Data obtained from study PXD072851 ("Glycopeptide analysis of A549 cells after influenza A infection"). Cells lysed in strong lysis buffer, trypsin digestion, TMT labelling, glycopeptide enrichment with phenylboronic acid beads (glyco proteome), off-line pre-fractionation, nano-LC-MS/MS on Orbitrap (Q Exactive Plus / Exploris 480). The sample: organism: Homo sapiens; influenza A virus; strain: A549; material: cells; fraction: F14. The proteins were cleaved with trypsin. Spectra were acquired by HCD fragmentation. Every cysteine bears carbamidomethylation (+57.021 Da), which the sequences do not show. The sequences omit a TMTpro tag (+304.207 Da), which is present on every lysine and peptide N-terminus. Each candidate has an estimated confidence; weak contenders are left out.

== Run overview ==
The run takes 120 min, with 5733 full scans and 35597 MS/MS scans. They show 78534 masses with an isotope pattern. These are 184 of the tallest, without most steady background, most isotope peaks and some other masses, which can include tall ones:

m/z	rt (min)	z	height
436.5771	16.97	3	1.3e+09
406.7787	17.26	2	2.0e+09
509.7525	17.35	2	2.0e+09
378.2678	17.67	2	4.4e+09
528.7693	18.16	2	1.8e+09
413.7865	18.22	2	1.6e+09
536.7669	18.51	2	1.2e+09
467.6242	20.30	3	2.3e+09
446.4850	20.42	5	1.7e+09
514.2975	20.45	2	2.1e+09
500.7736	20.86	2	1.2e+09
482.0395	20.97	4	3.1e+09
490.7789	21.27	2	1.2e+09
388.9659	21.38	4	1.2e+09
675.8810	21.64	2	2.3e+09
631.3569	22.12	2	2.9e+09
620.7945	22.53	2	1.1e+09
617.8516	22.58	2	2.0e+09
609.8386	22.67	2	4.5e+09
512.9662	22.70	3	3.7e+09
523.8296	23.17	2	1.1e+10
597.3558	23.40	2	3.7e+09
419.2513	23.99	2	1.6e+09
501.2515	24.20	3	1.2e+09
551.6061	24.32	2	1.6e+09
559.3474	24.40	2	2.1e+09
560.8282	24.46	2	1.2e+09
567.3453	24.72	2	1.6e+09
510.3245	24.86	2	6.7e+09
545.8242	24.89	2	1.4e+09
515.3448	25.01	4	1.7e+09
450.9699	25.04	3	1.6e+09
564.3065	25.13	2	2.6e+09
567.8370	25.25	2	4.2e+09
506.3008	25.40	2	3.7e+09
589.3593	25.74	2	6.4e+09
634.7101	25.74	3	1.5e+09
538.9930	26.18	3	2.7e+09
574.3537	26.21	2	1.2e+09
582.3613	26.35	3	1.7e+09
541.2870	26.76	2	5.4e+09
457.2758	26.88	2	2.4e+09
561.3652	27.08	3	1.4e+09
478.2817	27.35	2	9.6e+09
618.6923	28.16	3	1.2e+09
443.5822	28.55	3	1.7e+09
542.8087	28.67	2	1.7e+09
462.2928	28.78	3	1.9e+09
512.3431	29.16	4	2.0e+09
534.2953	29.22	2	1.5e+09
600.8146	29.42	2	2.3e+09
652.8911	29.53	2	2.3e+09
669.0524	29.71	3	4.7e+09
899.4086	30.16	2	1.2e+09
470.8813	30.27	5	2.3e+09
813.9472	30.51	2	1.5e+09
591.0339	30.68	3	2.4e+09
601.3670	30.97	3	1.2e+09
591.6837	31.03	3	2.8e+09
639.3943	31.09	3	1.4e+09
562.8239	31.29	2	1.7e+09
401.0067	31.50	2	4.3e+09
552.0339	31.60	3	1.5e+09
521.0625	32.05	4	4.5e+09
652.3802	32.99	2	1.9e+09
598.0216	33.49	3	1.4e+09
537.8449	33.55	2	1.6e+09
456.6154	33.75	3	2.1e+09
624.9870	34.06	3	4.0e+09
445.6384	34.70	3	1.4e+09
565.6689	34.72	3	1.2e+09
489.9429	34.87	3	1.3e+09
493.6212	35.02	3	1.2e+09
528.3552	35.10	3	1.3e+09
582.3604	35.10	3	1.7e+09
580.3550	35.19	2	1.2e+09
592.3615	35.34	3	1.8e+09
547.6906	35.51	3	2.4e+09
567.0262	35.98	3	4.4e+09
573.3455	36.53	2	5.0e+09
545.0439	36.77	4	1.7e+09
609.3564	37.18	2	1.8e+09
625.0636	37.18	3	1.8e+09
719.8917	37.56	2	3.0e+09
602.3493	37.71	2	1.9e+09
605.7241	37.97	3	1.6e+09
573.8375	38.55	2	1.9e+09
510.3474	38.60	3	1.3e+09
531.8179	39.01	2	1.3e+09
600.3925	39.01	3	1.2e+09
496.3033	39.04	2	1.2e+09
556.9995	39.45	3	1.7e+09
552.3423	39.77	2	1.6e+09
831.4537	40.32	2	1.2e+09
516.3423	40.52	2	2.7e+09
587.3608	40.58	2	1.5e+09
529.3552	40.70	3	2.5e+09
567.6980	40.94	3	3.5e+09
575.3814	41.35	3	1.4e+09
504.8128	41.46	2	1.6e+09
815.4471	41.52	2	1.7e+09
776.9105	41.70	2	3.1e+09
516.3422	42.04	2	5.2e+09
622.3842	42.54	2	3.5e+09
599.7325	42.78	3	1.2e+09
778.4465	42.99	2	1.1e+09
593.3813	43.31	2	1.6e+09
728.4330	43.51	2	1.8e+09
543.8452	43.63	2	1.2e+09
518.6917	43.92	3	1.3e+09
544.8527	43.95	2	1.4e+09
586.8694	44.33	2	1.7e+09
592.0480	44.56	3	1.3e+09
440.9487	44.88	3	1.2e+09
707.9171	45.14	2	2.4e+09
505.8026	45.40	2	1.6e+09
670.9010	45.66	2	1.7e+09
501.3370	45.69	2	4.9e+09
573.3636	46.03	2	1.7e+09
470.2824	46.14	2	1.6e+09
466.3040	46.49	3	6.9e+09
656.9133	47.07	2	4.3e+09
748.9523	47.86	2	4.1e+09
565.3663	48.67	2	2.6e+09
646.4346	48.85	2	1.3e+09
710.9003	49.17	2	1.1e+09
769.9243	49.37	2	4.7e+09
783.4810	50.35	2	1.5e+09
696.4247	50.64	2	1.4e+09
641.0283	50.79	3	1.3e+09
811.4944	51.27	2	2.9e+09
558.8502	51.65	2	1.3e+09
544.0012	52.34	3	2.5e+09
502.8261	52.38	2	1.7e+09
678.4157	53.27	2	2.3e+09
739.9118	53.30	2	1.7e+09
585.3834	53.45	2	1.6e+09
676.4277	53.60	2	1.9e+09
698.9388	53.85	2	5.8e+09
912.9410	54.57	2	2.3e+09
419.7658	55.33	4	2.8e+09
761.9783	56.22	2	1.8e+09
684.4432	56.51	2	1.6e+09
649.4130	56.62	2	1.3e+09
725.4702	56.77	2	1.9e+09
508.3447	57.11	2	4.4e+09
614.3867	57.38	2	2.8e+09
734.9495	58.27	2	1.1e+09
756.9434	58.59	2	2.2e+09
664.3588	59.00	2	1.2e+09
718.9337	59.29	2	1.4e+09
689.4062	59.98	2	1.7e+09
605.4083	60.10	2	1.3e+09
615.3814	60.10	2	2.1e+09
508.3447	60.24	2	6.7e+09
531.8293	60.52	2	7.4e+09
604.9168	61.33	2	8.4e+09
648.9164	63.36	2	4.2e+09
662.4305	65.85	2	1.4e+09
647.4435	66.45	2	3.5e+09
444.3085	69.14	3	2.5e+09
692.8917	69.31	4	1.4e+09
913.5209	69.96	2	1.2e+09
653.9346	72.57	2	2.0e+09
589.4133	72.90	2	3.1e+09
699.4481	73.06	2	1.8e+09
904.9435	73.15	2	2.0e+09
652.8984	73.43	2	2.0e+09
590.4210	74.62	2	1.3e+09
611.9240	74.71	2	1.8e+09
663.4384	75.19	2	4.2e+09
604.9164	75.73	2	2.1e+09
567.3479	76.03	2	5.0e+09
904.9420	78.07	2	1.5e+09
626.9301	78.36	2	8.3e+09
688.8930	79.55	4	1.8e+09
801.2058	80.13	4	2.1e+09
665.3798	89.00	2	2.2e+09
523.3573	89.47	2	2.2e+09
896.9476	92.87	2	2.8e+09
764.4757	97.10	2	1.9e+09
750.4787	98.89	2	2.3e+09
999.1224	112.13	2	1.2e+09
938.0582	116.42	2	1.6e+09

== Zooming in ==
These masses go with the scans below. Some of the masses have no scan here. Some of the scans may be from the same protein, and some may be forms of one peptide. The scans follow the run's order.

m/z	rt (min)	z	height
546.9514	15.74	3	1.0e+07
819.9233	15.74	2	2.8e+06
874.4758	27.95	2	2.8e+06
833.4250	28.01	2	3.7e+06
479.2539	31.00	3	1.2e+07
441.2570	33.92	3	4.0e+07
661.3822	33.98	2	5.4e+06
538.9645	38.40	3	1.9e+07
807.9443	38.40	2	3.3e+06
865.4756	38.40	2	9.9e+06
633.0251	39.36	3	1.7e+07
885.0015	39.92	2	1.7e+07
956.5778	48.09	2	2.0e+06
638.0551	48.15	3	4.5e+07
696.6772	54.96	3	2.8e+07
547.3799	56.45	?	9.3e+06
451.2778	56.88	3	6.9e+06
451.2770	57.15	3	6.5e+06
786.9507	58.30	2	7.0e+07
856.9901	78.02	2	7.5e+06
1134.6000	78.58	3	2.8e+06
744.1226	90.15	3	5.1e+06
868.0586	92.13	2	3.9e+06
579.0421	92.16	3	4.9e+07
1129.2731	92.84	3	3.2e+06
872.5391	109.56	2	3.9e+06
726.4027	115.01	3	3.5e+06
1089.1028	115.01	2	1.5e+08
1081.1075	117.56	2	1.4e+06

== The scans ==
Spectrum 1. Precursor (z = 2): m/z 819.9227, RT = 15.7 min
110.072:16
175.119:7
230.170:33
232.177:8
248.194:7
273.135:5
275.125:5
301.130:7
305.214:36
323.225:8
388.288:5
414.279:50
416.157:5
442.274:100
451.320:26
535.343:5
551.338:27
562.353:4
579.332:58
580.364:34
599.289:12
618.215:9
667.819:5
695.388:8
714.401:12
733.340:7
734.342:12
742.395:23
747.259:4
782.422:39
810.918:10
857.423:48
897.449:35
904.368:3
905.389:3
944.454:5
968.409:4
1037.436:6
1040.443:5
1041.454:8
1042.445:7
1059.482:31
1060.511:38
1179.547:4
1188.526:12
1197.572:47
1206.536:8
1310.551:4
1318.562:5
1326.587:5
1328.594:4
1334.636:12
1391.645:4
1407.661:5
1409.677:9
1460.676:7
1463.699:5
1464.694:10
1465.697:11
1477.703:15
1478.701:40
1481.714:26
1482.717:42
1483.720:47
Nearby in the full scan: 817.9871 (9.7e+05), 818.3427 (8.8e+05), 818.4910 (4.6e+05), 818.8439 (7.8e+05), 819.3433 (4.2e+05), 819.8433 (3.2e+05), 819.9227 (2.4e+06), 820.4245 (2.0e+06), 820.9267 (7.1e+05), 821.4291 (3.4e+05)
Assignments: {"b1+": 442.274, "b2+": 579.332, "a1+": 414.279, "b4+": 857.423, "y7+": 1197.572, "y4+": 782.422, "y6+": 1060.511, "whole tag": 305.214, "y5+": 897.449, "y2+": 580.364, "b6+": 1059.482, "a2+": 551.338, "y1+": 451.320, "b3+": 742.395, "H immonium": 110.072, "b7+": 1188.526, "a3+": 714.401, "y7++": 599.289, "precursor-H2O++": 810.918, "y3+": 695.388, "int HY": 301.130, "int HYD": 416.157, "b5+": 944.454, "int HY-CO": 273.135, "y2-H2O+": 562.353}
Best hit: HHYDSDEK
Confidence in the match: high, 99%
Also possible: none

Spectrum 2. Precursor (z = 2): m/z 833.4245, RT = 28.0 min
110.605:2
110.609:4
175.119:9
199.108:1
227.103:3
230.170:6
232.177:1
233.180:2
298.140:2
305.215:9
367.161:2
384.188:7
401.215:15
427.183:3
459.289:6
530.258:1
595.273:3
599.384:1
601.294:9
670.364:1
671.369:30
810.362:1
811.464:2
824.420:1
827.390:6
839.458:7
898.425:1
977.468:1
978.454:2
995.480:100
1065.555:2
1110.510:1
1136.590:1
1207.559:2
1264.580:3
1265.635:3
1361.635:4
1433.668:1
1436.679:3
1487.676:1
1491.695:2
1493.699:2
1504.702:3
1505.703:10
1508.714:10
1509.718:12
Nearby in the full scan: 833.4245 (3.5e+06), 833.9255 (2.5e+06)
Assignments: {"y9+": 995.480, "b4+": 671.369, "y3+": 401.215, "y1+": 175.119, "y5+": 601.294, "whole tag": 305.215, "y3-NH3+": 384.188, "b6+": 839.458, "y7+": 827.390, "b2+": 459.289, "int PE": 227.103, "int PEAE": 427.183, "b10+": 1265.635, "y11-H2O++": 595.273, "y12+": 1264.580, "y11+": 1207.559, "y9-NH3+": 978.454, "int APE": 298.140, "a6+": 811.464, "int GPDP": 367.161, "b8+": 1065.555, "y7-NH3+": 810.362, "y4+": 530.258, "y10+": 1110.510, "int PE-CO": 199.108, "y9-H2O+": 977.468, "precursor-H2O++": 824.420, "b9+": 1136.590, "y8+": 898.425}
Best hit: PGPDPAPEAEPER
Confidence in the match: high, 99%
Also possible: none

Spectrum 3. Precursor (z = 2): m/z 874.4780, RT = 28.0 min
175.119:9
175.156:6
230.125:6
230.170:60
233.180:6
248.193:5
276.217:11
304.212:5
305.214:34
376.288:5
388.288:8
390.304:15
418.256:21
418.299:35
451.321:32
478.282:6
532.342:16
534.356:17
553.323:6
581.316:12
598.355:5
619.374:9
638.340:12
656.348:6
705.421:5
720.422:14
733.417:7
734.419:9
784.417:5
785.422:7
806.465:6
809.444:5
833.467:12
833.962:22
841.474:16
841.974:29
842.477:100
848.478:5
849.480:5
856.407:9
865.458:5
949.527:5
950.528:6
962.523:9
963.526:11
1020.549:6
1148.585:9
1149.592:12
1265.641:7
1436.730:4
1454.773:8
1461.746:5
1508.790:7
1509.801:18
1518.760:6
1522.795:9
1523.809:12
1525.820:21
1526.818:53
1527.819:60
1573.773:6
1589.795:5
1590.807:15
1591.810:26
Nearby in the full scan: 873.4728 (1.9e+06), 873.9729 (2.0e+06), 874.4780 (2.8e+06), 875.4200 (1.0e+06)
Assignments: {"precursor-CH4SO++ M+2": 842.477, "b1+": 418.299, "whole tag": 305.214, "y1+": 451.321, "precursor-CH4SO++ M+1": 841.974, "y2-CH4SO+": 534.356, "b2+": 532.342, "precursor-CH4SO++": 841.474, "a1+": 390.304, "y4-CH4SO+": 720.422, "b8+ M+1": 1149.592, "b6+ M+1": 963.526, "b3+": 619.374, "b6+": 962.523, "b8+": 1148.585, "b4+ M+1": 734.419, "b4+": 733.417, "y4+ M+1": 785.422, "y6-CH4SO+ M+1": 950.528, "y2+": 598.355, "y5-CH4SO+ M+1": 849.480, "y5-CH4SO+": 848.478, "y6-CH4SO+": 949.527, "a4+": 705.421, "y4+": 784.417}
Best hit: LNSNTQGEM(ox)K as its M+2 isotope
Confidence in the match: high, 99%
Also possible: none

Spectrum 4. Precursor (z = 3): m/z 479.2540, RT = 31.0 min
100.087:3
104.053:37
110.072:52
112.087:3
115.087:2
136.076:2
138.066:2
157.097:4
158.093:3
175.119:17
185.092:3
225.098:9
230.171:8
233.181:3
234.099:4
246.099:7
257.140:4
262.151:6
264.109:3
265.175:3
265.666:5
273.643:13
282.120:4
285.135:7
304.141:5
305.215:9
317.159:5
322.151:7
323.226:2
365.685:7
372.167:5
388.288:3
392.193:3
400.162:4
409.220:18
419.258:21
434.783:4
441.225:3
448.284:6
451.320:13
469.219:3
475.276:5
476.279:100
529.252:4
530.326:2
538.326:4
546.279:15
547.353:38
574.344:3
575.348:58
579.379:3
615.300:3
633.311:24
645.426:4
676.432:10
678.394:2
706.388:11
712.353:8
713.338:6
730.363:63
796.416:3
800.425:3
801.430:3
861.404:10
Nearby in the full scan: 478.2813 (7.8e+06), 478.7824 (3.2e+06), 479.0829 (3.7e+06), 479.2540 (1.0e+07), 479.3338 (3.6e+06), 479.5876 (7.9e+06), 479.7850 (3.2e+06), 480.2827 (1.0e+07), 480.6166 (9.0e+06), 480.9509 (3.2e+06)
Assignments: {"b2+": 476.279, "y6+": 730.363, "b3+": 575.348, "H immonium": 110.072, "a3+": 547.353, "M immonium": 104.053, "y5+": 633.311, "b1+": 419.258, "y3+": 409.220, "y1+": 175.119, "y4+": 546.279, "y4++": 273.643, "b4+": 706.388, "y7+": 861.404, "whole tag": 305.215, "int SH": 225.098, "y6-H2O+": 712.353, "y6++": 365.685, "int HF": 285.135, "int PSH": 322.151, "y2+": 262.151, "y6-NH3+": 713.338, "a2+": 448.284, "int SHF": 372.167, "int PSH-H2O": 304.141, "y5++": 317.159, "int HF-CO": 257.140, "int GV": 157.097, "y4-NH3+": 529.252, "int PSHF": 469.219, "y1-NH3+": 158.093, "y3-NH3+": 392.193, "y5-H2O+": 615.300, "R-NH3 immonium": 112.087, "int PS": 185.092, "a4+": 678.394}
Best hit: NGVMPSHFSR
Confidence in the match: high, 99%
Also possible: none

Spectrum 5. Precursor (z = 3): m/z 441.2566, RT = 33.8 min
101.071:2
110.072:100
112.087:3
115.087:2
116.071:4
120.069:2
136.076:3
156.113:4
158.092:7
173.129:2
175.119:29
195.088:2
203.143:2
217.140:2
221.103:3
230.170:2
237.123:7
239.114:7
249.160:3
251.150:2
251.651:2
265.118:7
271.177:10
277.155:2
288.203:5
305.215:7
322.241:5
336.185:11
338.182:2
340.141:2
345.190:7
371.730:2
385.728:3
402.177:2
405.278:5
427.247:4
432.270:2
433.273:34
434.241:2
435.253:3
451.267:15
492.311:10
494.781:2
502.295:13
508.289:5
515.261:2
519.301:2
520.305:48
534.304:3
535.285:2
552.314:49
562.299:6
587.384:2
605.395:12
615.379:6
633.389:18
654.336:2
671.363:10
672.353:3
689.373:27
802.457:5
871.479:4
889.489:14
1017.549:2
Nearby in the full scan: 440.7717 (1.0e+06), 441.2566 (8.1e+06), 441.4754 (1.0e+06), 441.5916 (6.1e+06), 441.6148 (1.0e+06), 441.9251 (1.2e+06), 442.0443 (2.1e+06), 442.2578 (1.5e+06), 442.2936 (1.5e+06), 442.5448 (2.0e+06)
Assignments: {"H immonium": 110.072, "y4+": 552.314, "b2+": 520.305, "b1+": 433.273, "y1+": 175.119, "y5+": 689.373, "b3+": 633.389, "y3+": 451.267, "y7+": 889.489, "b2-H2O+": 502.295, "a3+": 605.395, "y5-H2O++": 336.185, "y2-NH3+": 271.177, "a2+": 492.311, "y5-H2O+": 671.363, "int HT": 239.114, "whole tag": 305.215, "int TY-CO": 237.123, "y1-NH3+": 158.092, "y5++": 345.190, "int TY": 265.118, "b3-H2O+": 615.379, "y2+": 288.203, "y6+": 802.457, "a1+": 405.278, "b5-H2O++": 427.247, "y5-NH3+": 672.353, "int YL-CO": 249.160, "b4++": 385.728, "Y immonium": 136.076, "y4-H2O+": 534.304, "int HT-H2O": 221.103, "precursor-H2O+++": 435.253, "R-NH3 immonium": 112.087, "y3-NH3+": 434.241, "Q immonium": 101.071, "int LHTY": 515.261, "int LH": 251.150, "y4-NH3+": 535.285, "int YL": 277.155, "int HTY": 402.177, "int SLH": 338.182}
Best hit: QSLHTYLR
Confidence in the match: high, 99%
Also possible: none

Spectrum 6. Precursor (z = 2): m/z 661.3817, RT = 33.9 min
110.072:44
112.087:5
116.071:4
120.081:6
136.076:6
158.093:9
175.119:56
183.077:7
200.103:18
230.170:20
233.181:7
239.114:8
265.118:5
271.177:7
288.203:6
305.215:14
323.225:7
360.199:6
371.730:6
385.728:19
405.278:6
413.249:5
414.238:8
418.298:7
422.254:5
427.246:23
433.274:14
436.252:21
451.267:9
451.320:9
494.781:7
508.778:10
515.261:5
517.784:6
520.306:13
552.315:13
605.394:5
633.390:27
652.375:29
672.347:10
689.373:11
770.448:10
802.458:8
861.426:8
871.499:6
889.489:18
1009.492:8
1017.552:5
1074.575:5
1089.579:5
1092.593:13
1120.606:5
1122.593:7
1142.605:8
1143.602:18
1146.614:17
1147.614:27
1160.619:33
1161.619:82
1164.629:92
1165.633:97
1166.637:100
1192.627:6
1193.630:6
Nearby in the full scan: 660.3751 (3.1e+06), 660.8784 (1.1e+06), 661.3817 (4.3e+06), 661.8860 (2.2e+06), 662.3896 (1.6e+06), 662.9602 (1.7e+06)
Same neutral mass as scan 5, in a different charge state and at about the same time. The peaks in common include scan 5's b4++, y1+, y2+, y3+, y4+, y5+, y6+ and y7+.
Assignments: {"y1+": 175.119, "H immonium": 110.072, "precursor-H2O++": 652.375, "b3+": 633.390, "b5-H2O++": 427.246, "b5++": 436.252, "b4++": 385.728, "y7+": 889.489, "whole tag": 305.215, "b1+": 433.274, "b2+": 520.306, "y4+": 552.315, "y5+": 689.373, "b6-H2O++": 508.778, "b4+": 770.448, "y5-NH3+": 672.347, "y1-NH3+": 158.093, "y3+": 451.267, "y6+": 802.458, "y2-NH3+": 271.177, "b5+": 871.499, "y2+": 288.203, "a1+": 405.278, "b6++": 517.784, "Y immonium": 136.076, "R-NH3 immonium": 112.087, "a3+": 605.394, "int LHTY": 515.261}
Best hit: QSLHTYLR
Confidence in the match: high, 99%
Also possible: none

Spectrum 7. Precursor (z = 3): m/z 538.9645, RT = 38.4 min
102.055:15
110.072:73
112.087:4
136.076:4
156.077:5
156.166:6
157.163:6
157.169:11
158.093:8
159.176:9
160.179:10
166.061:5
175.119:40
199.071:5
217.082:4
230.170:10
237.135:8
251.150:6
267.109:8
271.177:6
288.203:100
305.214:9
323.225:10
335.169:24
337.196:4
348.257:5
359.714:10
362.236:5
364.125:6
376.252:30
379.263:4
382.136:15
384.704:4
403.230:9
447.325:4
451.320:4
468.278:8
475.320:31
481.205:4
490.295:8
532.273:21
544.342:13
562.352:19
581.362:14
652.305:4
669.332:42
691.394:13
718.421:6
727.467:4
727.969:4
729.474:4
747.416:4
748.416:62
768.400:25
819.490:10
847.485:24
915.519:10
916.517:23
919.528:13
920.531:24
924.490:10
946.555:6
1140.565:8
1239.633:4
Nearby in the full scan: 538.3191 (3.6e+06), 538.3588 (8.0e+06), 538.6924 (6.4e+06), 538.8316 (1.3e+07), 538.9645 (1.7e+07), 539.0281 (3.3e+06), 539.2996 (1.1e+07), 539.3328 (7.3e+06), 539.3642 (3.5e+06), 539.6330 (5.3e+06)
Assignments: {"y2+": 288.203, "H immonium": 110.072, "b5+": 748.416, "y5+": 669.332, "y1+": 175.119, "b2+": 475.320, "b1+": 376.252, "y6+": 768.400, "b6+": 847.485, "y5++": 335.169, "y4+": 532.273, "b3+": 562.352, "int HED": 382.136, "E immonium": 102.055, "b3-H2O+": 544.342, "b4+": 691.394, "y8+": 924.490, "a6+": 819.490, "y3+": 403.230, "whole tag": 305.214, "int VH": 237.135, "y10+": 1140.565, "int HE": 267.109, "y1-NH3+": 158.093, "b7+": 946.555, "y2-NH3+": 271.177, "int HED-H2O": 364.125, "a1+": 348.257, "int SE-H2O": 199.071, "int VHED": 481.205, "int SE": 217.082, "y5-NH3+": 652.305, "y6++": 384.704, "a2+": 447.325, "R-NH3 immonium": 112.087, "y11+": 1239.633}
Best hit: AVSEGVVHEDLR
Confidence in the match: high, 99%
Also possible: none

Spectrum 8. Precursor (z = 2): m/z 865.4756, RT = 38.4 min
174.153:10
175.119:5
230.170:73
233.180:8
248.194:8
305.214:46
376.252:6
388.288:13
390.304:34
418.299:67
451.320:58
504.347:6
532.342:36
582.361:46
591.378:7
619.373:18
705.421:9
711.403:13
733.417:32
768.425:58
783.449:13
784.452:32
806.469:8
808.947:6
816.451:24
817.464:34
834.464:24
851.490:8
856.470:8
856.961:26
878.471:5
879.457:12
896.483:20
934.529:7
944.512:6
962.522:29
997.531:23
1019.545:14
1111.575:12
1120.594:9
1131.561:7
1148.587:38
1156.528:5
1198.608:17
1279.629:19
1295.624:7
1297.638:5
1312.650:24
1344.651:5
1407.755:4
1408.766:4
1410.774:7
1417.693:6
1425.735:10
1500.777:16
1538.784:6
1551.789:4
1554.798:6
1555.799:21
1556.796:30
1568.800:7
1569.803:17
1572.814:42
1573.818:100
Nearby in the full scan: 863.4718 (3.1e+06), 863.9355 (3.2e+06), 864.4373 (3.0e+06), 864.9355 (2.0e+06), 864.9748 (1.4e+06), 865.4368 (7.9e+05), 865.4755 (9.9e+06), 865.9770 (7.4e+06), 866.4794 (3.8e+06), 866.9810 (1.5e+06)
Assignments: {"b1+": 418.299, "y1+": 451.320, "y4+": 768.425, "whole tag": 305.214, "y2+": 582.361, "b8+": 1148.587, "b2+": 532.342, "a1+": 390.304, "b4+": 733.417, "b6+": 962.522, "precursor-NH3++": 856.961, "b5-H2O+": 816.451, "y9+": 1312.650, "b5+": 834.464, "y6+": 997.531, "y5+": 896.483, "b9+": 1279.629, "b3+": 619.373, "y8+": 1198.608, "b7+": 1019.545, "y3+": 711.403, "y5-NH3+": 879.457, "y7+": 1111.575, "a8+": 1120.594, "a4+": 705.421, "a5+": 806.469, "precursor-H2O++": 856.470, "a6+": 934.529, "b8-NH3+": 1131.561, "y9-NH3+": 1295.624, "a3+": 591.378, "b6-H2O+": 944.512, "a2+": 504.347, "y5-H2O+": 878.471}
Best hit: LNSNTQGEMK
Confidence in the match: high, 99%
Also possible: none

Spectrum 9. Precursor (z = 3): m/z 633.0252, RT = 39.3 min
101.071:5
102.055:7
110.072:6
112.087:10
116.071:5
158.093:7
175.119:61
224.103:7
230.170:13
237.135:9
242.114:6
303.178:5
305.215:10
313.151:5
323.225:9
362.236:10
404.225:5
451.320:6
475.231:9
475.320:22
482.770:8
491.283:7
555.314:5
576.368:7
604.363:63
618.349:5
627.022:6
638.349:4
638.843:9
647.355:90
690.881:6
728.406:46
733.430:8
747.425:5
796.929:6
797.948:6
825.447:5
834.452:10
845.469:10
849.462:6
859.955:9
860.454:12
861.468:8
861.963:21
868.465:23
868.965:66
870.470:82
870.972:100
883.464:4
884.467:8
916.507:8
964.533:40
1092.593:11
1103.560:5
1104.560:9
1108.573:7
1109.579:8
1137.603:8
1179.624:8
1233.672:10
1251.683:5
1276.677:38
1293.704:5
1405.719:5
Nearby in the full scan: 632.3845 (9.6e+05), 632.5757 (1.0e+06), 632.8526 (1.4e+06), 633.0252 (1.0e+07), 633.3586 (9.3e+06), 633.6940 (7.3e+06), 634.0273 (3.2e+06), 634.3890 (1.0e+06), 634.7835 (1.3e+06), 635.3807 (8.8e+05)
Assignments: {"y12++": 647.355, "b3+": 604.363, "y1+": 175.119, "y6+": 728.406, "y8-NH3+": 964.533, "y12-NH3+": 1276.677, "b2+": 475.320, "y10-NH3+": 1092.593, "R-NH3 immonium": 112.087, "b6+": 845.469, "whole tag": 305.215, "b1+": 362.236, "y12-NH3++": 638.843, "y8-NH3++": 482.770, "y11-NH3+": 1179.624, "b7+": 916.507, "int PSG-H2O": 224.103, "y1-NH3+": 158.093, "y8++": 491.283, "a3+": 576.368, "E immonium": 102.055, "b13++": 797.948, "int PSG": 242.114, "precursor-H2O+++": 627.022, "b11++": 690.881, "Q immonium": 101.071, "int PSGA": 313.151, "b12++": 747.425, "y2+": 303.178, "y3+": 404.225, "y12+": 1293.704, "y10++": 555.314, "y13-NH3+": 1405.719, "y12-H2O++": 638.349}
Best hit: GLEPSGAPRPNLTQR
Confidence in the match: high, 99%
Also possible: none

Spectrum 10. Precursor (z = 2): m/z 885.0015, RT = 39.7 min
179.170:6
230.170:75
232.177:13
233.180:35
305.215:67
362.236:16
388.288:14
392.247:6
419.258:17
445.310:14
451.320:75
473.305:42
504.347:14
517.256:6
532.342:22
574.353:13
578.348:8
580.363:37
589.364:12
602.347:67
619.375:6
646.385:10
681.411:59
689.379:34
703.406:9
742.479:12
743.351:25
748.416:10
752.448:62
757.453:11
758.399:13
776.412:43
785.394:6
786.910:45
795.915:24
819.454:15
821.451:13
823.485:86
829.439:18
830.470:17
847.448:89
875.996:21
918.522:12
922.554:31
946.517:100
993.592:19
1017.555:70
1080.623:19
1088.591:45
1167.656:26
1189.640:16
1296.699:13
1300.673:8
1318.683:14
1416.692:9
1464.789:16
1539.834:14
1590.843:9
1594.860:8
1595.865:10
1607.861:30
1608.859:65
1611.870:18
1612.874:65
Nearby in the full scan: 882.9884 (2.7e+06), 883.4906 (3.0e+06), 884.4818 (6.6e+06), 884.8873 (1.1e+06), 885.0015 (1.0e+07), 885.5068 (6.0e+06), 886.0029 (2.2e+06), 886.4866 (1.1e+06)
Assignments: {"b7+": 946.517, "b6+": 847.448, "y5+": 823.485, "y1+": 451.320, "b8+": 1017.555, "b3+": 602.347, "whole tag": 305.215, "y4+": 752.448, "y3+": 681.411, "b9+": 1088.591, "b5+": 776.412, "b2+": 473.305, "y2+": 580.363, "b4+": 689.379, "y6+": 922.554, "y9+": 1167.656, "precursor-H2O++": 875.996, "y7+": 993.592, "y8+": 1080.623, "b6-H2O+": 829.439, "b10+": 1189.640, "a6+": 819.454, "a2+": 445.310, "b11+": 1318.683, "b5-H2O+": 758.399, "a3+": 574.353, "y10+": 1296.699, "a7+": 918.522, "a5+": 748.416, "b11-H2O+": 1300.673}
Best hit: PAESSAVAATEK
Confidence in the match: high, 99%
Also possible: none

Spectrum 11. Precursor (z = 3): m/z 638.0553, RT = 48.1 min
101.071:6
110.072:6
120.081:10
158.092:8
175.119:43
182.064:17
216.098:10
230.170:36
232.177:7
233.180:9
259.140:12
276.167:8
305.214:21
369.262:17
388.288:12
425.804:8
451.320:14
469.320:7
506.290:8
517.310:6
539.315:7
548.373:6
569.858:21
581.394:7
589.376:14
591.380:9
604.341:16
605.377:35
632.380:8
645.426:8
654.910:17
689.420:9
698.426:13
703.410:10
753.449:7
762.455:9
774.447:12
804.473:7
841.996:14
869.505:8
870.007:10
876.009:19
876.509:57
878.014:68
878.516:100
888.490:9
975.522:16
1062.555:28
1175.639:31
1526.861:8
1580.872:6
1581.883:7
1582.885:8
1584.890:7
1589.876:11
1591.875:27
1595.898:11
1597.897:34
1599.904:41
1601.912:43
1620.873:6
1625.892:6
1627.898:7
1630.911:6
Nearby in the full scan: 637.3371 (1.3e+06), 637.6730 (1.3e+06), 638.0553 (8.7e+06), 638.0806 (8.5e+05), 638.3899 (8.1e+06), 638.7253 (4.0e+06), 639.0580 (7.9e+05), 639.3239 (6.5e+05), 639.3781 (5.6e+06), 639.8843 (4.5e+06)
Assignments: {"y1+": 175.119, "b6++": 605.377, "y11+": 1175.639, "y10+": 1062.555, "whole tag": 305.214, "b5++": 569.858, "b7++": 654.910, "b1++": 369.262, "y9+": 975.522, "y5+": 604.341, "b8++": 698.426, "y2-NH3+": 259.140, "y7+": 774.447, "y6+": 703.410, "b9++": 762.455, "b8-H2O++": 689.420, "y8+": 888.490, "precursor-NH3+++": 632.380, "y2+": 276.167, "y1-NH3+": 158.092, "b2++": 425.804, "b3++": 469.320, "b9-H2O++": 753.449, "y4+": 517.310, "Q immonium": 101.071}
Best hit: KLSSNAVSQITR
Confidence in the match: high, 99%
Also possible: none

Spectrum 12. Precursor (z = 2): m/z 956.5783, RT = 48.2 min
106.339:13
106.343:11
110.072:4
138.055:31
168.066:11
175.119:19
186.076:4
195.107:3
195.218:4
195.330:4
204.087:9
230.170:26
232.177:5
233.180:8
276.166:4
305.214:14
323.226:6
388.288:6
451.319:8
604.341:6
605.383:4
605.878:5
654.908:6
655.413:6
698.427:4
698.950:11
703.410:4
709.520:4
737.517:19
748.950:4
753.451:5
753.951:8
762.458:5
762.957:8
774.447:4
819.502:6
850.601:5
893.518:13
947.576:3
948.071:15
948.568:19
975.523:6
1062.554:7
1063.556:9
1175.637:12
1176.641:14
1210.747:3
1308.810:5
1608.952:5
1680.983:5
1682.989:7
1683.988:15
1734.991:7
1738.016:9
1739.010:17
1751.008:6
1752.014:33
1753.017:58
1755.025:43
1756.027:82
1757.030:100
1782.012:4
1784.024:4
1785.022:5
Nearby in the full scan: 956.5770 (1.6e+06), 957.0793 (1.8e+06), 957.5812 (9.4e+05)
Same neutral mass as scan 11, in a different charge state and at about the same time. Recurring here: that scan's y1+, y2+, y5+, y6+, y7+, y9+, y10+ and y11+.
Assignments: {"y1+": 175.119, "precursor-NH3++ M+1": 948.568, "b1+": 737.517, "precursor-NH3++": 948.071, "whole tag": 305.214, "y11+ M+1": 1176.641, "y11+": 1175.637, "y10+ M+1": 1063.556, "b9++ M+1": 762.957, "b9-H2O++ M+1": 753.951, "y10+": 1062.554, "y5+": 604.341, "b7++ M+1": 655.413, "b7++": 654.908, "y9+": 975.523, "b2+": 850.601, "b9-H2O++": 753.451, "b7+": 1308.810, "b9++": 762.458, "a1+": 709.520, "b8++": 698.427, "y2+": 276.166, "y6+": 703.410, "y7+": 774.447, "precursor-H2O++": 947.576}
Best hit: KLSSNAVSQITR
Confidence in the match: high, 99%
Also possible: none

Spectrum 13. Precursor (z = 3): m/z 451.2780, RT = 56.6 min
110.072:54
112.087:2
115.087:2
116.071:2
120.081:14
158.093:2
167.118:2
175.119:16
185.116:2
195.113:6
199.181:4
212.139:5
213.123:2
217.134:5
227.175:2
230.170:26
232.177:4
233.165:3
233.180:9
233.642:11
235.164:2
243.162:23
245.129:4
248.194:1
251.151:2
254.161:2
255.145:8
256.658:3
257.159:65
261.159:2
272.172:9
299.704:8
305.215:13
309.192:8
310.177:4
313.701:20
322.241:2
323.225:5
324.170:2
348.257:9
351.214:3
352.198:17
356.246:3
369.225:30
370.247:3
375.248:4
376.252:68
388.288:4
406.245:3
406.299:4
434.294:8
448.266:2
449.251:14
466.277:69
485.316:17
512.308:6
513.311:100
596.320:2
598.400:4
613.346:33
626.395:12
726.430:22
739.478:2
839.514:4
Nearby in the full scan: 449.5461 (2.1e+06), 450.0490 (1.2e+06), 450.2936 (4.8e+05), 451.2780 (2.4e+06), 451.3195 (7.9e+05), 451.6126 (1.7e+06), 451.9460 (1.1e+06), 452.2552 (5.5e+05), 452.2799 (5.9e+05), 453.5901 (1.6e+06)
Assignments: {"b2+": 513.311, "y4+": 466.277, "b1+": 376.252, "b2++": 257.159, "H immonium": 110.072, "y5+": 613.346, "y3+": 369.225, "y6+": 726.430, "b3++": 313.701, "y3-NH3+": 352.198, "a2+": 485.316, "y1+": 175.119, "F immonium": 120.081, "y4-NH3+": 449.251, "whole tag": 305.215, "b3+": 626.395, "y4++": 233.642, "y2+": 272.172, "a1+": 348.257, "y2-NH3+": 255.145, "int PP": 195.113, "int FP-CO": 217.134, "y7+": 839.514, "a3+": 598.400, "int FP": 245.129, "int LL-CO": 199.181, "y3-H2O+": 351.214, "b4++": 370.247, "int LF-CO": 233.165, "int LL": 227.175, "y5-NH3+": 596.320, "R-NH3 immonium": 112.087, "b4+": 739.478, "y4-H2O+": 448.266, "int PP-CO": 167.118, "y1-NH3+": 158.093, "int LF": 261.159, "y2-H2O+": 254.161, "int HL": 251.151, "y3++": 185.116}
Best hit: AHLLFPPPR
Confidence in the match: high, 99%
Also possible: none

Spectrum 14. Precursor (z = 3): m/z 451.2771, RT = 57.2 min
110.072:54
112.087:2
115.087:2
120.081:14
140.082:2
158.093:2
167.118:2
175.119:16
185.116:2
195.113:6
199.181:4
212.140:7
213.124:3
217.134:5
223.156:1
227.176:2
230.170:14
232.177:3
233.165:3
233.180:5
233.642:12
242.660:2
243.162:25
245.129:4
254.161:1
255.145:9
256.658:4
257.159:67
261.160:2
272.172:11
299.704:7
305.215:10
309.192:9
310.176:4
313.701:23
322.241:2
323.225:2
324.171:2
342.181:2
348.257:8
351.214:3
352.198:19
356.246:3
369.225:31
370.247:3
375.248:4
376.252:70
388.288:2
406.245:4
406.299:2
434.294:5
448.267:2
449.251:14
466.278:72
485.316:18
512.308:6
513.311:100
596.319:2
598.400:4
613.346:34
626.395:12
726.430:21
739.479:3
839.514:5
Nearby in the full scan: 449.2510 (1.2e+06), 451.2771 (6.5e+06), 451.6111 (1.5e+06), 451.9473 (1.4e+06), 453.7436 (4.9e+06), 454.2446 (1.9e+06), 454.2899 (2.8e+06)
Same precursor as scan 13. Recurring here: scan 13's y2+, y3+, y3++, y4+, y4++, y5+, y6+ and y7+.
Assignments: {"b2+": 513.311, "y4+": 466.278, "b1+": 376.252, "b2++": 257.159, "H immonium": 110.072, "y5+": 613.346, "y3+": 369.225, "b3++": 313.701, "y6+": 726.430, "y3-NH3+": 352.198, "a2+": 485.316, "y1+": 175.119, "y4-NH3+": 449.251, "F immonium": 120.081, "y4++": 233.642, "b3+": 626.395, "y2+": 272.172, "whole tag": 305.215, "y2-NH3+": 255.145, "a1+": 348.257, "int PP": 195.113, "int FP-CO": 217.134, "y7+": 839.514, "a3+": 598.400, "int LL-CO": 199.181, "int FP": 245.129, "y3-H2O+": 351.214, "int LF-CO": 233.165, "b4+": 739.479, "b4++": 370.247, "int LL": 227.176, "y5-NH3+": 596.319, "R-NH3 immonium": 112.087, "int PP-CO": 167.118, "y4-H2O+": 448.267, "y1-NH3+": 158.093, "y3++": 185.116, "int LF": 261.160, "int FPP": 342.181, "y2-H2O+": 254.161}
Best hit: AHLLFPPPR
Confidence in the match: high, 99%
Also possible: none

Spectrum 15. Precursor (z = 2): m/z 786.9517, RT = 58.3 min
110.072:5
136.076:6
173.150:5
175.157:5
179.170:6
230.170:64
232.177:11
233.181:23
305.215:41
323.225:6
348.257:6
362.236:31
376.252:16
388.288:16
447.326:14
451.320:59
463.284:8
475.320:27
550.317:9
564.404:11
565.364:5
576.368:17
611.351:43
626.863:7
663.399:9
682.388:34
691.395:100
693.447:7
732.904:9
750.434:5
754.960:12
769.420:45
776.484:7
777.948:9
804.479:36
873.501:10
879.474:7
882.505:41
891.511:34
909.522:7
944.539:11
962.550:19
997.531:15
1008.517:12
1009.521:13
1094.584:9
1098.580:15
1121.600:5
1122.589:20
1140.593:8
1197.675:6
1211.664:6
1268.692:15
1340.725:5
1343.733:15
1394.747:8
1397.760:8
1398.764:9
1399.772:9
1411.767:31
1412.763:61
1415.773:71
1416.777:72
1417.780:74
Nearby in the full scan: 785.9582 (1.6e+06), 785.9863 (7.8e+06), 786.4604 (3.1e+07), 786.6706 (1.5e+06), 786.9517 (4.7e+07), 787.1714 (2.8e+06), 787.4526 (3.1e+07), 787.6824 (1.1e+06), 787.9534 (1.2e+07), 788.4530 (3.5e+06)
Assignments: {"b4+": 691.395, "y1+": 451.320, "y4+": 769.420, "y2+": 611.351, "whole tag": 305.215, "y5+": 882.505, "b5+": 804.479, "y3+": 682.388, "b6+": 891.511, "b1+": 362.236, "b2+": 475.320, "b8+": 1122.589, "b7+": 962.550, "b3+": 576.368, "y7+": 1098.580, "y6+": 997.531, "a2+": 447.326, "b7-H2O+": 944.539, "b6-H2O+": 873.501, "precursor-H2O++": 777.948, "a4+": 663.399, "a8+": 1094.584, "a5+": 776.484, "y8+": 1211.664}
Best hit: GLTDLSACK
Confidence in the match: high, 99%
Also possible: none

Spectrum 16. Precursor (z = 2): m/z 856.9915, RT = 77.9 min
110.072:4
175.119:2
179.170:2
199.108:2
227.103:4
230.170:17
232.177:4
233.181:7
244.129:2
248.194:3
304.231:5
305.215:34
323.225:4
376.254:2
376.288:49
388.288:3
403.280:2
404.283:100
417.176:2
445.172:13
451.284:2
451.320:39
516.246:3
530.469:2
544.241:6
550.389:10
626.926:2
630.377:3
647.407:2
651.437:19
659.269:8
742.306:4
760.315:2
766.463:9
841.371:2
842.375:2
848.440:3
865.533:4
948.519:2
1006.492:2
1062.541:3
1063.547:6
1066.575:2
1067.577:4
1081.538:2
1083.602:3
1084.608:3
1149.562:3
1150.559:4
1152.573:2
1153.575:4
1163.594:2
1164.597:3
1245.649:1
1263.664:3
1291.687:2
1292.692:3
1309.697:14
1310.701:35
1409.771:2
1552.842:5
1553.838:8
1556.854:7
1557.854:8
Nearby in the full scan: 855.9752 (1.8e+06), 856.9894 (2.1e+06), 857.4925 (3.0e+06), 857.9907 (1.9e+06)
Assignments: {"b1+": 404.283, "a1+": 376.288, "y1+": 451.320, "whole tag": 305.215, "y3+": 651.437, "y8+": 1309.697, "int PEW(diox)": 445.172, "y2+": 550.389, "y4+": 766.463, "int PEW(diox)VD": 659.269, "int PEW(diox)V": 544.241, "int PE": 227.103, "y5+": 865.533, "y6+ M+1": 1084.608, "y6+": 1083.602, "b4+": 848.440, "b6+": 1062.541, "b7+ M+1": 1164.597, "b3+": 630.377, "y6-NH3+": 1066.575, "b7+": 1163.594, "int PEW(diox)VDT": 760.315, "int PE-CO": 199.108, "y8-H2O+": 1291.687}
Best hit: VPEW(diox)VDTVK
Confidence in the match: fairly high, 90%
Also possible: none

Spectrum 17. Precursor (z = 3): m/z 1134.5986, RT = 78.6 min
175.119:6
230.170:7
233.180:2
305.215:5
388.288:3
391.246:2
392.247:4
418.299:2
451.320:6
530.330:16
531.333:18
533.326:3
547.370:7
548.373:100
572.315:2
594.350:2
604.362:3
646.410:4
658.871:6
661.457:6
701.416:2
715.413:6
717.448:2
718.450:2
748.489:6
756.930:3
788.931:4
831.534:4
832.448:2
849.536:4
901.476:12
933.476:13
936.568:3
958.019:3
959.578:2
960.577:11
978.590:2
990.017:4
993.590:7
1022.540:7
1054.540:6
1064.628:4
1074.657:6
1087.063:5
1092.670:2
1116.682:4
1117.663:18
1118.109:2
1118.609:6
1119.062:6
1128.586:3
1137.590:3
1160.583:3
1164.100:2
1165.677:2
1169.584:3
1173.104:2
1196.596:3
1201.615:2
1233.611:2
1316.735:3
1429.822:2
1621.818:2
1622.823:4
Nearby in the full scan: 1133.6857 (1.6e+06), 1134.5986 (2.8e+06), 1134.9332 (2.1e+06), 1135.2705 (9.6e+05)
Assignments: {"y2+": 548.373, "b11++": 933.476, "y7+": 993.590, "y1+": 451.320, "b14++": 1119.062, "y3+": 661.457, "y4+": 748.489, "b7++": 715.413, "b6++": 658.871, "b13++": 1054.540, "whole tag": 305.215, "y5-H2O+": 831.534, "b1+": 392.247, "y5+": 849.536, "y8+": 1064.628, "b8++": 788.931, "b12++": 990.017, "precursor-H2O+++": 1128.586, "b15-H2O++": 1160.583, "y6+": 936.568, "b16-NH3++": 1196.596, "b15++": 1169.584, "b6+": 1316.735, "b7+": 1429.822, "y9+": 1165.677, "b5++": 594.350, "b17++": 1233.611, "b9++": 832.448}
Best hit: SFSKEELM(ox)SSDLEETAGSTSIPK
Confidence in the match: high, 99%
Also possible: none

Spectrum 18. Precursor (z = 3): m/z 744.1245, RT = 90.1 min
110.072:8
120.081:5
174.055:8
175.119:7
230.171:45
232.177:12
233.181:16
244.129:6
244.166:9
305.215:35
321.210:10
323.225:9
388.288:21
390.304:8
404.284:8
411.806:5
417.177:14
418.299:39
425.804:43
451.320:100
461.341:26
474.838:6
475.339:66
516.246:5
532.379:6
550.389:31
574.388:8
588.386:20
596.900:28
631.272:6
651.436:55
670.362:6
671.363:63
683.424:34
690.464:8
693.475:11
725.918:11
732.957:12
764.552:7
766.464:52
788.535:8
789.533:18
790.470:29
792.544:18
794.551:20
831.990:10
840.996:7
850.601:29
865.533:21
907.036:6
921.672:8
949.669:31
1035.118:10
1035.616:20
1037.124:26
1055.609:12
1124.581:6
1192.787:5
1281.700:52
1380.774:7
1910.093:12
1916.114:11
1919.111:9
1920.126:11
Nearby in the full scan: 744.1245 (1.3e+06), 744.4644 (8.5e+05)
Against scan 16, the neutral mass is about 517.38 Da heavier. Shared peaks include scan 16's y1+, y2+, y3+, y4+ and y5+.
Assignments: {"y1+": 451.320, "b3++": 475.339, "y3+": 651.436, "y8+": 1281.700, "y4+": 766.464, "b2++": 425.804, "b1+": 418.299, "whole tag": 305.215, "b6++": 683.424, "y2+": 550.389, "b3+": 949.669, "b8++": 790.470, "b2+": 850.601, "y5+": 865.533, "b5++": 588.386, "int PEW(kyn)": 417.177, "y6+": 1055.609, "b7++": 732.957, "b9-H2O++": 831.990, "a3+": 921.672, "a1+": 390.304, "b9++": 840.996, "y9+": 1380.774, "int PEW(kyn)VD": 631.272, "y2-H2O+": 532.379, "y10++": 907.036, "int VPEW(kyn)": 516.246}
Best hit: LKVPEW(kyn)VDTVK
Confidence in the match: fairly high, 90%
Also possible: none

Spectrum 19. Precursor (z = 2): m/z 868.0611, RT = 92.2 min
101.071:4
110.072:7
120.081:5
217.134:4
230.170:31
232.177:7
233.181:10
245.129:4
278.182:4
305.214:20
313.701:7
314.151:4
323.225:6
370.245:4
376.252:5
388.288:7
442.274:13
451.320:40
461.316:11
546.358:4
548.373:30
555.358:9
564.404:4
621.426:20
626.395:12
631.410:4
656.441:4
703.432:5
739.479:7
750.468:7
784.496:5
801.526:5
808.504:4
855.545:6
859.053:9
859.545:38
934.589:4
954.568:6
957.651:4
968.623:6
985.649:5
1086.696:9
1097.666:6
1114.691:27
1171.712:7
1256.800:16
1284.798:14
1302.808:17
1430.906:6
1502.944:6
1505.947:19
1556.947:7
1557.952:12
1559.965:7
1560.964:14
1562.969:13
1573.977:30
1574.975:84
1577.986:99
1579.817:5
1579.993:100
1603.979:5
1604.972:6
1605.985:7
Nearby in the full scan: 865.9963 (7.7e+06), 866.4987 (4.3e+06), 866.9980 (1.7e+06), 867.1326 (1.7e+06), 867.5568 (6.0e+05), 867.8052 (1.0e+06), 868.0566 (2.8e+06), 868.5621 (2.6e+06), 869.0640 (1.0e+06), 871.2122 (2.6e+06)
Assignments: {"y1+": 451.320, "precursor-NH3++": 859.545, "b7+": 1114.691, "whole tag": 305.214, "y3+": 621.426, "y9-H2O+": 1256.800, "b9+": 1284.798, "b1+": 461.316, "a7+": 1086.696, "precursor-H2O++": 859.053, "y4+": 750.468, "b8+": 1171.712, "b7-NH3+": 1097.666, "b5-NH3+": 855.545, "b6-NH3+": 968.623, "b4+": 801.526, "b4-NH3+": 784.496, "b6+": 985.649, "y6+": 934.589, "y2+": 564.404, "Q immonium": 101.071, "b3-NH3+": 656.441, "a6+": 957.651}
Best hit: RVLQALEGLK
Confidence in the match: high, 99%
Also possible: none

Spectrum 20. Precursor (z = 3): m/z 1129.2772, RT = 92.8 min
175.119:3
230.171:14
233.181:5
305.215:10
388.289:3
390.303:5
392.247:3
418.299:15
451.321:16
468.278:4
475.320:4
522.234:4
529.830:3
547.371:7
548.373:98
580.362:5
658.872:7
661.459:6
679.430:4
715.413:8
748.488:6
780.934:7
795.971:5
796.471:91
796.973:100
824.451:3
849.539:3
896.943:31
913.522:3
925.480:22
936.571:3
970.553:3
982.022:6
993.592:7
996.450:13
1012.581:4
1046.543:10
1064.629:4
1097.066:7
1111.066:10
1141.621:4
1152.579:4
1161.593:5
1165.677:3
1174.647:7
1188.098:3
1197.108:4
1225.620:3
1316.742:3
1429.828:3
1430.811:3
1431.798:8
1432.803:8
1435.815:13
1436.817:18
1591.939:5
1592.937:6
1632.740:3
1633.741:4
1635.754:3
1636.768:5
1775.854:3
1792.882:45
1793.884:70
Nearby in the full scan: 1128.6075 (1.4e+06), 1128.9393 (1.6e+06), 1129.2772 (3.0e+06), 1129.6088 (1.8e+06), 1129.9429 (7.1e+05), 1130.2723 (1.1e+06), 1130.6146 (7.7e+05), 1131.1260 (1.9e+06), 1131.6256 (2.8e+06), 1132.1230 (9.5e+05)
Compared with scan 17, the neutral mass is about 15.96 Da lighter. Recurring here: that scan's y2+, y3+, y4+, y5+, y6+, y7+, y8+ and y9+. Moved by the same mass, divided by the ion's charge: that scan's b8++ to 780.934, b9++ to 824.451, b11++ to 925.480, b12++ to 982.022, b13++ to 1046.543.
Assignments: {"y2+": 548.373, "b11++": 925.480, "y1+": 451.321, "b14++": 1111.066, "b13++": 1046.543, "whole tag": 305.215, "b7++": 715.413, "y7+": 993.592, "b8++": 780.934, "b6++": 658.872, "y4+": 748.488, "y3+": 661.459, "b12++": 982.022, "b15++": 1161.593, "b15-H2O++": 1152.579, "y8+": 1064.629, "b16++": 1197.108, "b17++": 1225.620, "b16-H2O++": 1188.098, "y9+": 1165.677, "y5+": 849.539, "b1+": 392.247, "y6+": 936.571, "b4++": 529.830, "b7+": 1429.828, "b9++": 824.451, "b6+": 1316.742}
Best hit: SFSKEELMSSDLEETAGSTSIPK
Confidence in the match: fairly high, 90%
Also possible: none

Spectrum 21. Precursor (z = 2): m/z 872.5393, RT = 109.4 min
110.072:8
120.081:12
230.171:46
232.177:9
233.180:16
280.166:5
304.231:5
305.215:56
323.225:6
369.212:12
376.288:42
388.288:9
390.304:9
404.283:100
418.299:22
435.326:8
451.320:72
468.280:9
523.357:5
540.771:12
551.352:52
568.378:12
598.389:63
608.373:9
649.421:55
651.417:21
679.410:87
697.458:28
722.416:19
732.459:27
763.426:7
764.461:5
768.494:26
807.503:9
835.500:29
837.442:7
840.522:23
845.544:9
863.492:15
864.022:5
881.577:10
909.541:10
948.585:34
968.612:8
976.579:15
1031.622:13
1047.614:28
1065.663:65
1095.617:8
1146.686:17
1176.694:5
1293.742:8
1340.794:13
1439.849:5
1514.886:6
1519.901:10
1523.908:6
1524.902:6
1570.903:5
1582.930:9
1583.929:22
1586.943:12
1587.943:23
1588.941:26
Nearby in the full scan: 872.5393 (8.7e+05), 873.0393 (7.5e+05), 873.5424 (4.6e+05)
Assignments: {"b1+": 404.283, "b3+": 679.410, "y1+": 451.320, "y7+": 1065.663, "y2+": 598.389, "whole tag": 305.215, "b2+": 551.352, "a1+": 376.288, "a6+": 948.585, "a5+": 835.500, "y3+": 697.458, "b7+": 1047.614, "y4+": 768.494, "a3+": 651.417, "b8+": 1146.686, "b6+": 976.579, "b5+": 863.492, "y9+": 1340.794, "int PSLA": 369.212, "F immonium": 120.081, "y5+": 881.577, "int PSLAV": 468.280, "y6+": 968.612, "b9+": 1293.742, "precursor-NH3++": 864.022, "a2+": 523.357, "y8-NH3+": 1176.694}
Best hit: VFQPSLAVFK
Confidence in the match: high, 99%
Also possible: none

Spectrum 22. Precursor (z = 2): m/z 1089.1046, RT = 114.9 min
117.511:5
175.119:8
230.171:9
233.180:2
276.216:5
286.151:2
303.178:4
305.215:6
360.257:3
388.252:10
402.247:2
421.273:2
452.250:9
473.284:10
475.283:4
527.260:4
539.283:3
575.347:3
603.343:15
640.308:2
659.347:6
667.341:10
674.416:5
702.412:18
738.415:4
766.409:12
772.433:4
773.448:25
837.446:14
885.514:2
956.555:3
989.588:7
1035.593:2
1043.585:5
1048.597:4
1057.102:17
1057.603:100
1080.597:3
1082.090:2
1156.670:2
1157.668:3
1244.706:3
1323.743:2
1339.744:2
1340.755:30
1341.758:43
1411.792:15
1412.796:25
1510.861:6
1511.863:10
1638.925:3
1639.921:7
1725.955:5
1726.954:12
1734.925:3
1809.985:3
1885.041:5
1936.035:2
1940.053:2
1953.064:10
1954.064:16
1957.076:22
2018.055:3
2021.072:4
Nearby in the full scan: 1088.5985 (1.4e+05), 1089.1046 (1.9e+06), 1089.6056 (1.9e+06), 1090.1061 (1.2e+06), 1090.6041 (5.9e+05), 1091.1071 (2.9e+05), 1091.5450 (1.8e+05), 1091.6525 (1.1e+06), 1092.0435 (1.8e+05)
Assignments: {"y14+ M+1": 1341.758, "y14+": 1340.755, "y15+ M+1": 1412.796, "b5-CH4SO+": 773.448, "b4-CH4SO+": 702.412, "precursor-CH4SO++": 1057.102, "y15+": 1411.792, "b3-CH4SO+": 603.343, "b5+": 837.446, "b4+": 766.409, "y5+": 473.284, "y16+ M+1": 1511.863, "b3+": 667.341, "b1+": 452.250, "y1+": 175.119, "whole tag": 305.215, "y7+": 659.347, "y16+": 1510.861, "y11+": 1043.585, "y18+": 1725.955, "b2-CH4SO+": 475.283, "y8+": 772.433, "y3+": 303.178, "a4+": 738.415, "y10+": 956.555, "b2+": 539.283, "precursor-NH3++": 1080.597, "y12+ M+1": 1157.668, "y17+": 1638.925, "y12+": 1156.670, "y9+": 885.514, "y3-NH3+": 286.151, "y4+": 402.247}
Best hit: M(ox)SQVAPSLSALIGEAVGAR
Confidence in the match: high, 99%
Also possible: none

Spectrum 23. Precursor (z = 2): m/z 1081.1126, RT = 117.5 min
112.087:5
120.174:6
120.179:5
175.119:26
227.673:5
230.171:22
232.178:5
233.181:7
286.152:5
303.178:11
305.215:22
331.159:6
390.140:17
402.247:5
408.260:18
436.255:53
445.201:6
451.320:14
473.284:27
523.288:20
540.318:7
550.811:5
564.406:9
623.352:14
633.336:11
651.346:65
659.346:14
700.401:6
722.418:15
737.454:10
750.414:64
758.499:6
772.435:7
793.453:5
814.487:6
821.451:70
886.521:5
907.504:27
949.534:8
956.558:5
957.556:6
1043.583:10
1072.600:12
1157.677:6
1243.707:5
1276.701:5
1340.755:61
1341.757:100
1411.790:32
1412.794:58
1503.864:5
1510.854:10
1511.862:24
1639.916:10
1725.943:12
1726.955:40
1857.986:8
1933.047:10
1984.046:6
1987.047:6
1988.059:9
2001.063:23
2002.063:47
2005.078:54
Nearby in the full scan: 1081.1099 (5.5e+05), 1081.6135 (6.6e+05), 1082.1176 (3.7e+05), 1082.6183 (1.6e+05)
Compared with scan 22, this peptide measures about 15.98 Da lighter. Recurring here: that scan's y7+, y8+, y10+, y11+, y14+, y15+, y16+ and y18+. Shifted by that mass: scan 22's b1+ to 436.255, b2+ to 523.288, b3+ to 651.346, b4+ to 750.414, b5+ to 821.451.
Assignments: {"b5+": 821.451, "b3+": 651.346, "b4+": 750.414, "y14+": 1340.755, "b1+": 436.255, "y15+": 1411.790, "y5+": 473.284, "y1+": 175.119, "whole tag": 305.215, "b2+": 523.288, "a1+": 408.260, "a4+": 722.418, "a3+": 623.352, "y7+": 659.346, "precursor-NH3++": 1072.600, "y18+": 1725.943, "b3-H2O+": 633.336, "y3+": 303.178, "y16+": 1510.854, "y11+": 1043.583, "y8+": 772.435, "y10+ M+1": 957.556, "y4+": 402.247, "y3-NH3+": 286.152, "y13+": 1243.707, "a5+": 793.453, "b10+": 1276.701, "y10+": 956.558, "R-NH3 immonium": 112.087}
Best hit: MSQVAPSLSALIGEAVGAR
Confidence in the match: fairly high, 90%
Also possible: none

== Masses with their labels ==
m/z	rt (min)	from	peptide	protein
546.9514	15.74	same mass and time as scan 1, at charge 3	HHYDSDEK	DDX50
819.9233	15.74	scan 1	HHYDSDEK	DDX50
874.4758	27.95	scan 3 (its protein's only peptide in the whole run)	LNSNTQGEM(ox)K as its M+2 isotope	PLAU (rests on one peptide)
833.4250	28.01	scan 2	PGPDPAPEAEPER	FAM83H
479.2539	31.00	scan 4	NGVMPSHFSR	RPS19
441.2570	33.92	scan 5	QSLHTYLR	NOP56
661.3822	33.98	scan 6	QSLHTYLR	NOP56
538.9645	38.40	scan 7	AVSEGVVHEDLR	NOP56
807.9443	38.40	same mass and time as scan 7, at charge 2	AVSEGVVHEDLR	NOP56
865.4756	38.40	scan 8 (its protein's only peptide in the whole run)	LNSNTQGEMK	PLAU (rests on one peptide)
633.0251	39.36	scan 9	GLEPSGAPRPNLTQR	FAM83H
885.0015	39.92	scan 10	PAESSAVAATEK	NDUFA7
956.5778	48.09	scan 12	KLSSNAVSQITR	DDX50
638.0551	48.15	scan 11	KLSSNAVSQITR	DDX50
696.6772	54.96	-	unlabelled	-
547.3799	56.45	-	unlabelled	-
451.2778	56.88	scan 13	AHLLFPPPR	FAM83H
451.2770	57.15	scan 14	AHLLFPPPR	FAM83H
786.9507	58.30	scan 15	GLTDLSACK	NOP56
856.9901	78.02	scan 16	VPEW(diox)VDTVK	RPS19
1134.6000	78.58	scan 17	SFSKEELM(ox)SSDLEETAGSTSIPK	NOP56
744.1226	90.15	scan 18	LKVPEW(kyn)VDTVK	RPS19
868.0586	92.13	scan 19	RVLQALEGLK	RPS19
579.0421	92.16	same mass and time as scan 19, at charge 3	RVLQALEGLK	RPS19
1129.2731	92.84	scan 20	SFSKEELMSSDLEETAGSTSIPK	NOP56
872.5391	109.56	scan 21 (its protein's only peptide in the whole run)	VFQPSLAVFK	DNAJC10 (rests on one peptide)
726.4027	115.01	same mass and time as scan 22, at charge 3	M(ox)SQVAPSLSALIGEAVGAR	NOP56
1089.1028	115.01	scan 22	M(ox)SQVAPSLSALIGEAVGAR	NOP56
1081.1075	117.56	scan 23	MSQVAPSLSALIGEAVGAR	NOP56

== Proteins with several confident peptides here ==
- Scans 1, 11 and 12: 2 peptides of ATP-dependent RNA helicase DDX50 (DDX50, Q9BQ39). These scans cover residues 37-44 and 611-622 of its 737 residues.
- Scans 2, 9, 13 and 14: 3 peptides of Protein FAM83H (FAM83H, Q6ZRV2). These scans cover residues 326-334, 533-547 and 556-568 of its 1179 residues.
- Scans 4, 16, 18 and 19: 4 peptides of Small ribosomal subunit protein eS19 (RPS19, P39019). These scans cover residues 28-38, 85-94 and 102-111 of its 145 residues.
- Scans 5, 6, 7, 15, 17, 20, 22 and 23: 5 peptides of Nucleolar protein 56 (NOP56, O00567). These scans cover residues 66-77, 135-143, 279-286, 289-307 and 511-533 of its 594 residues.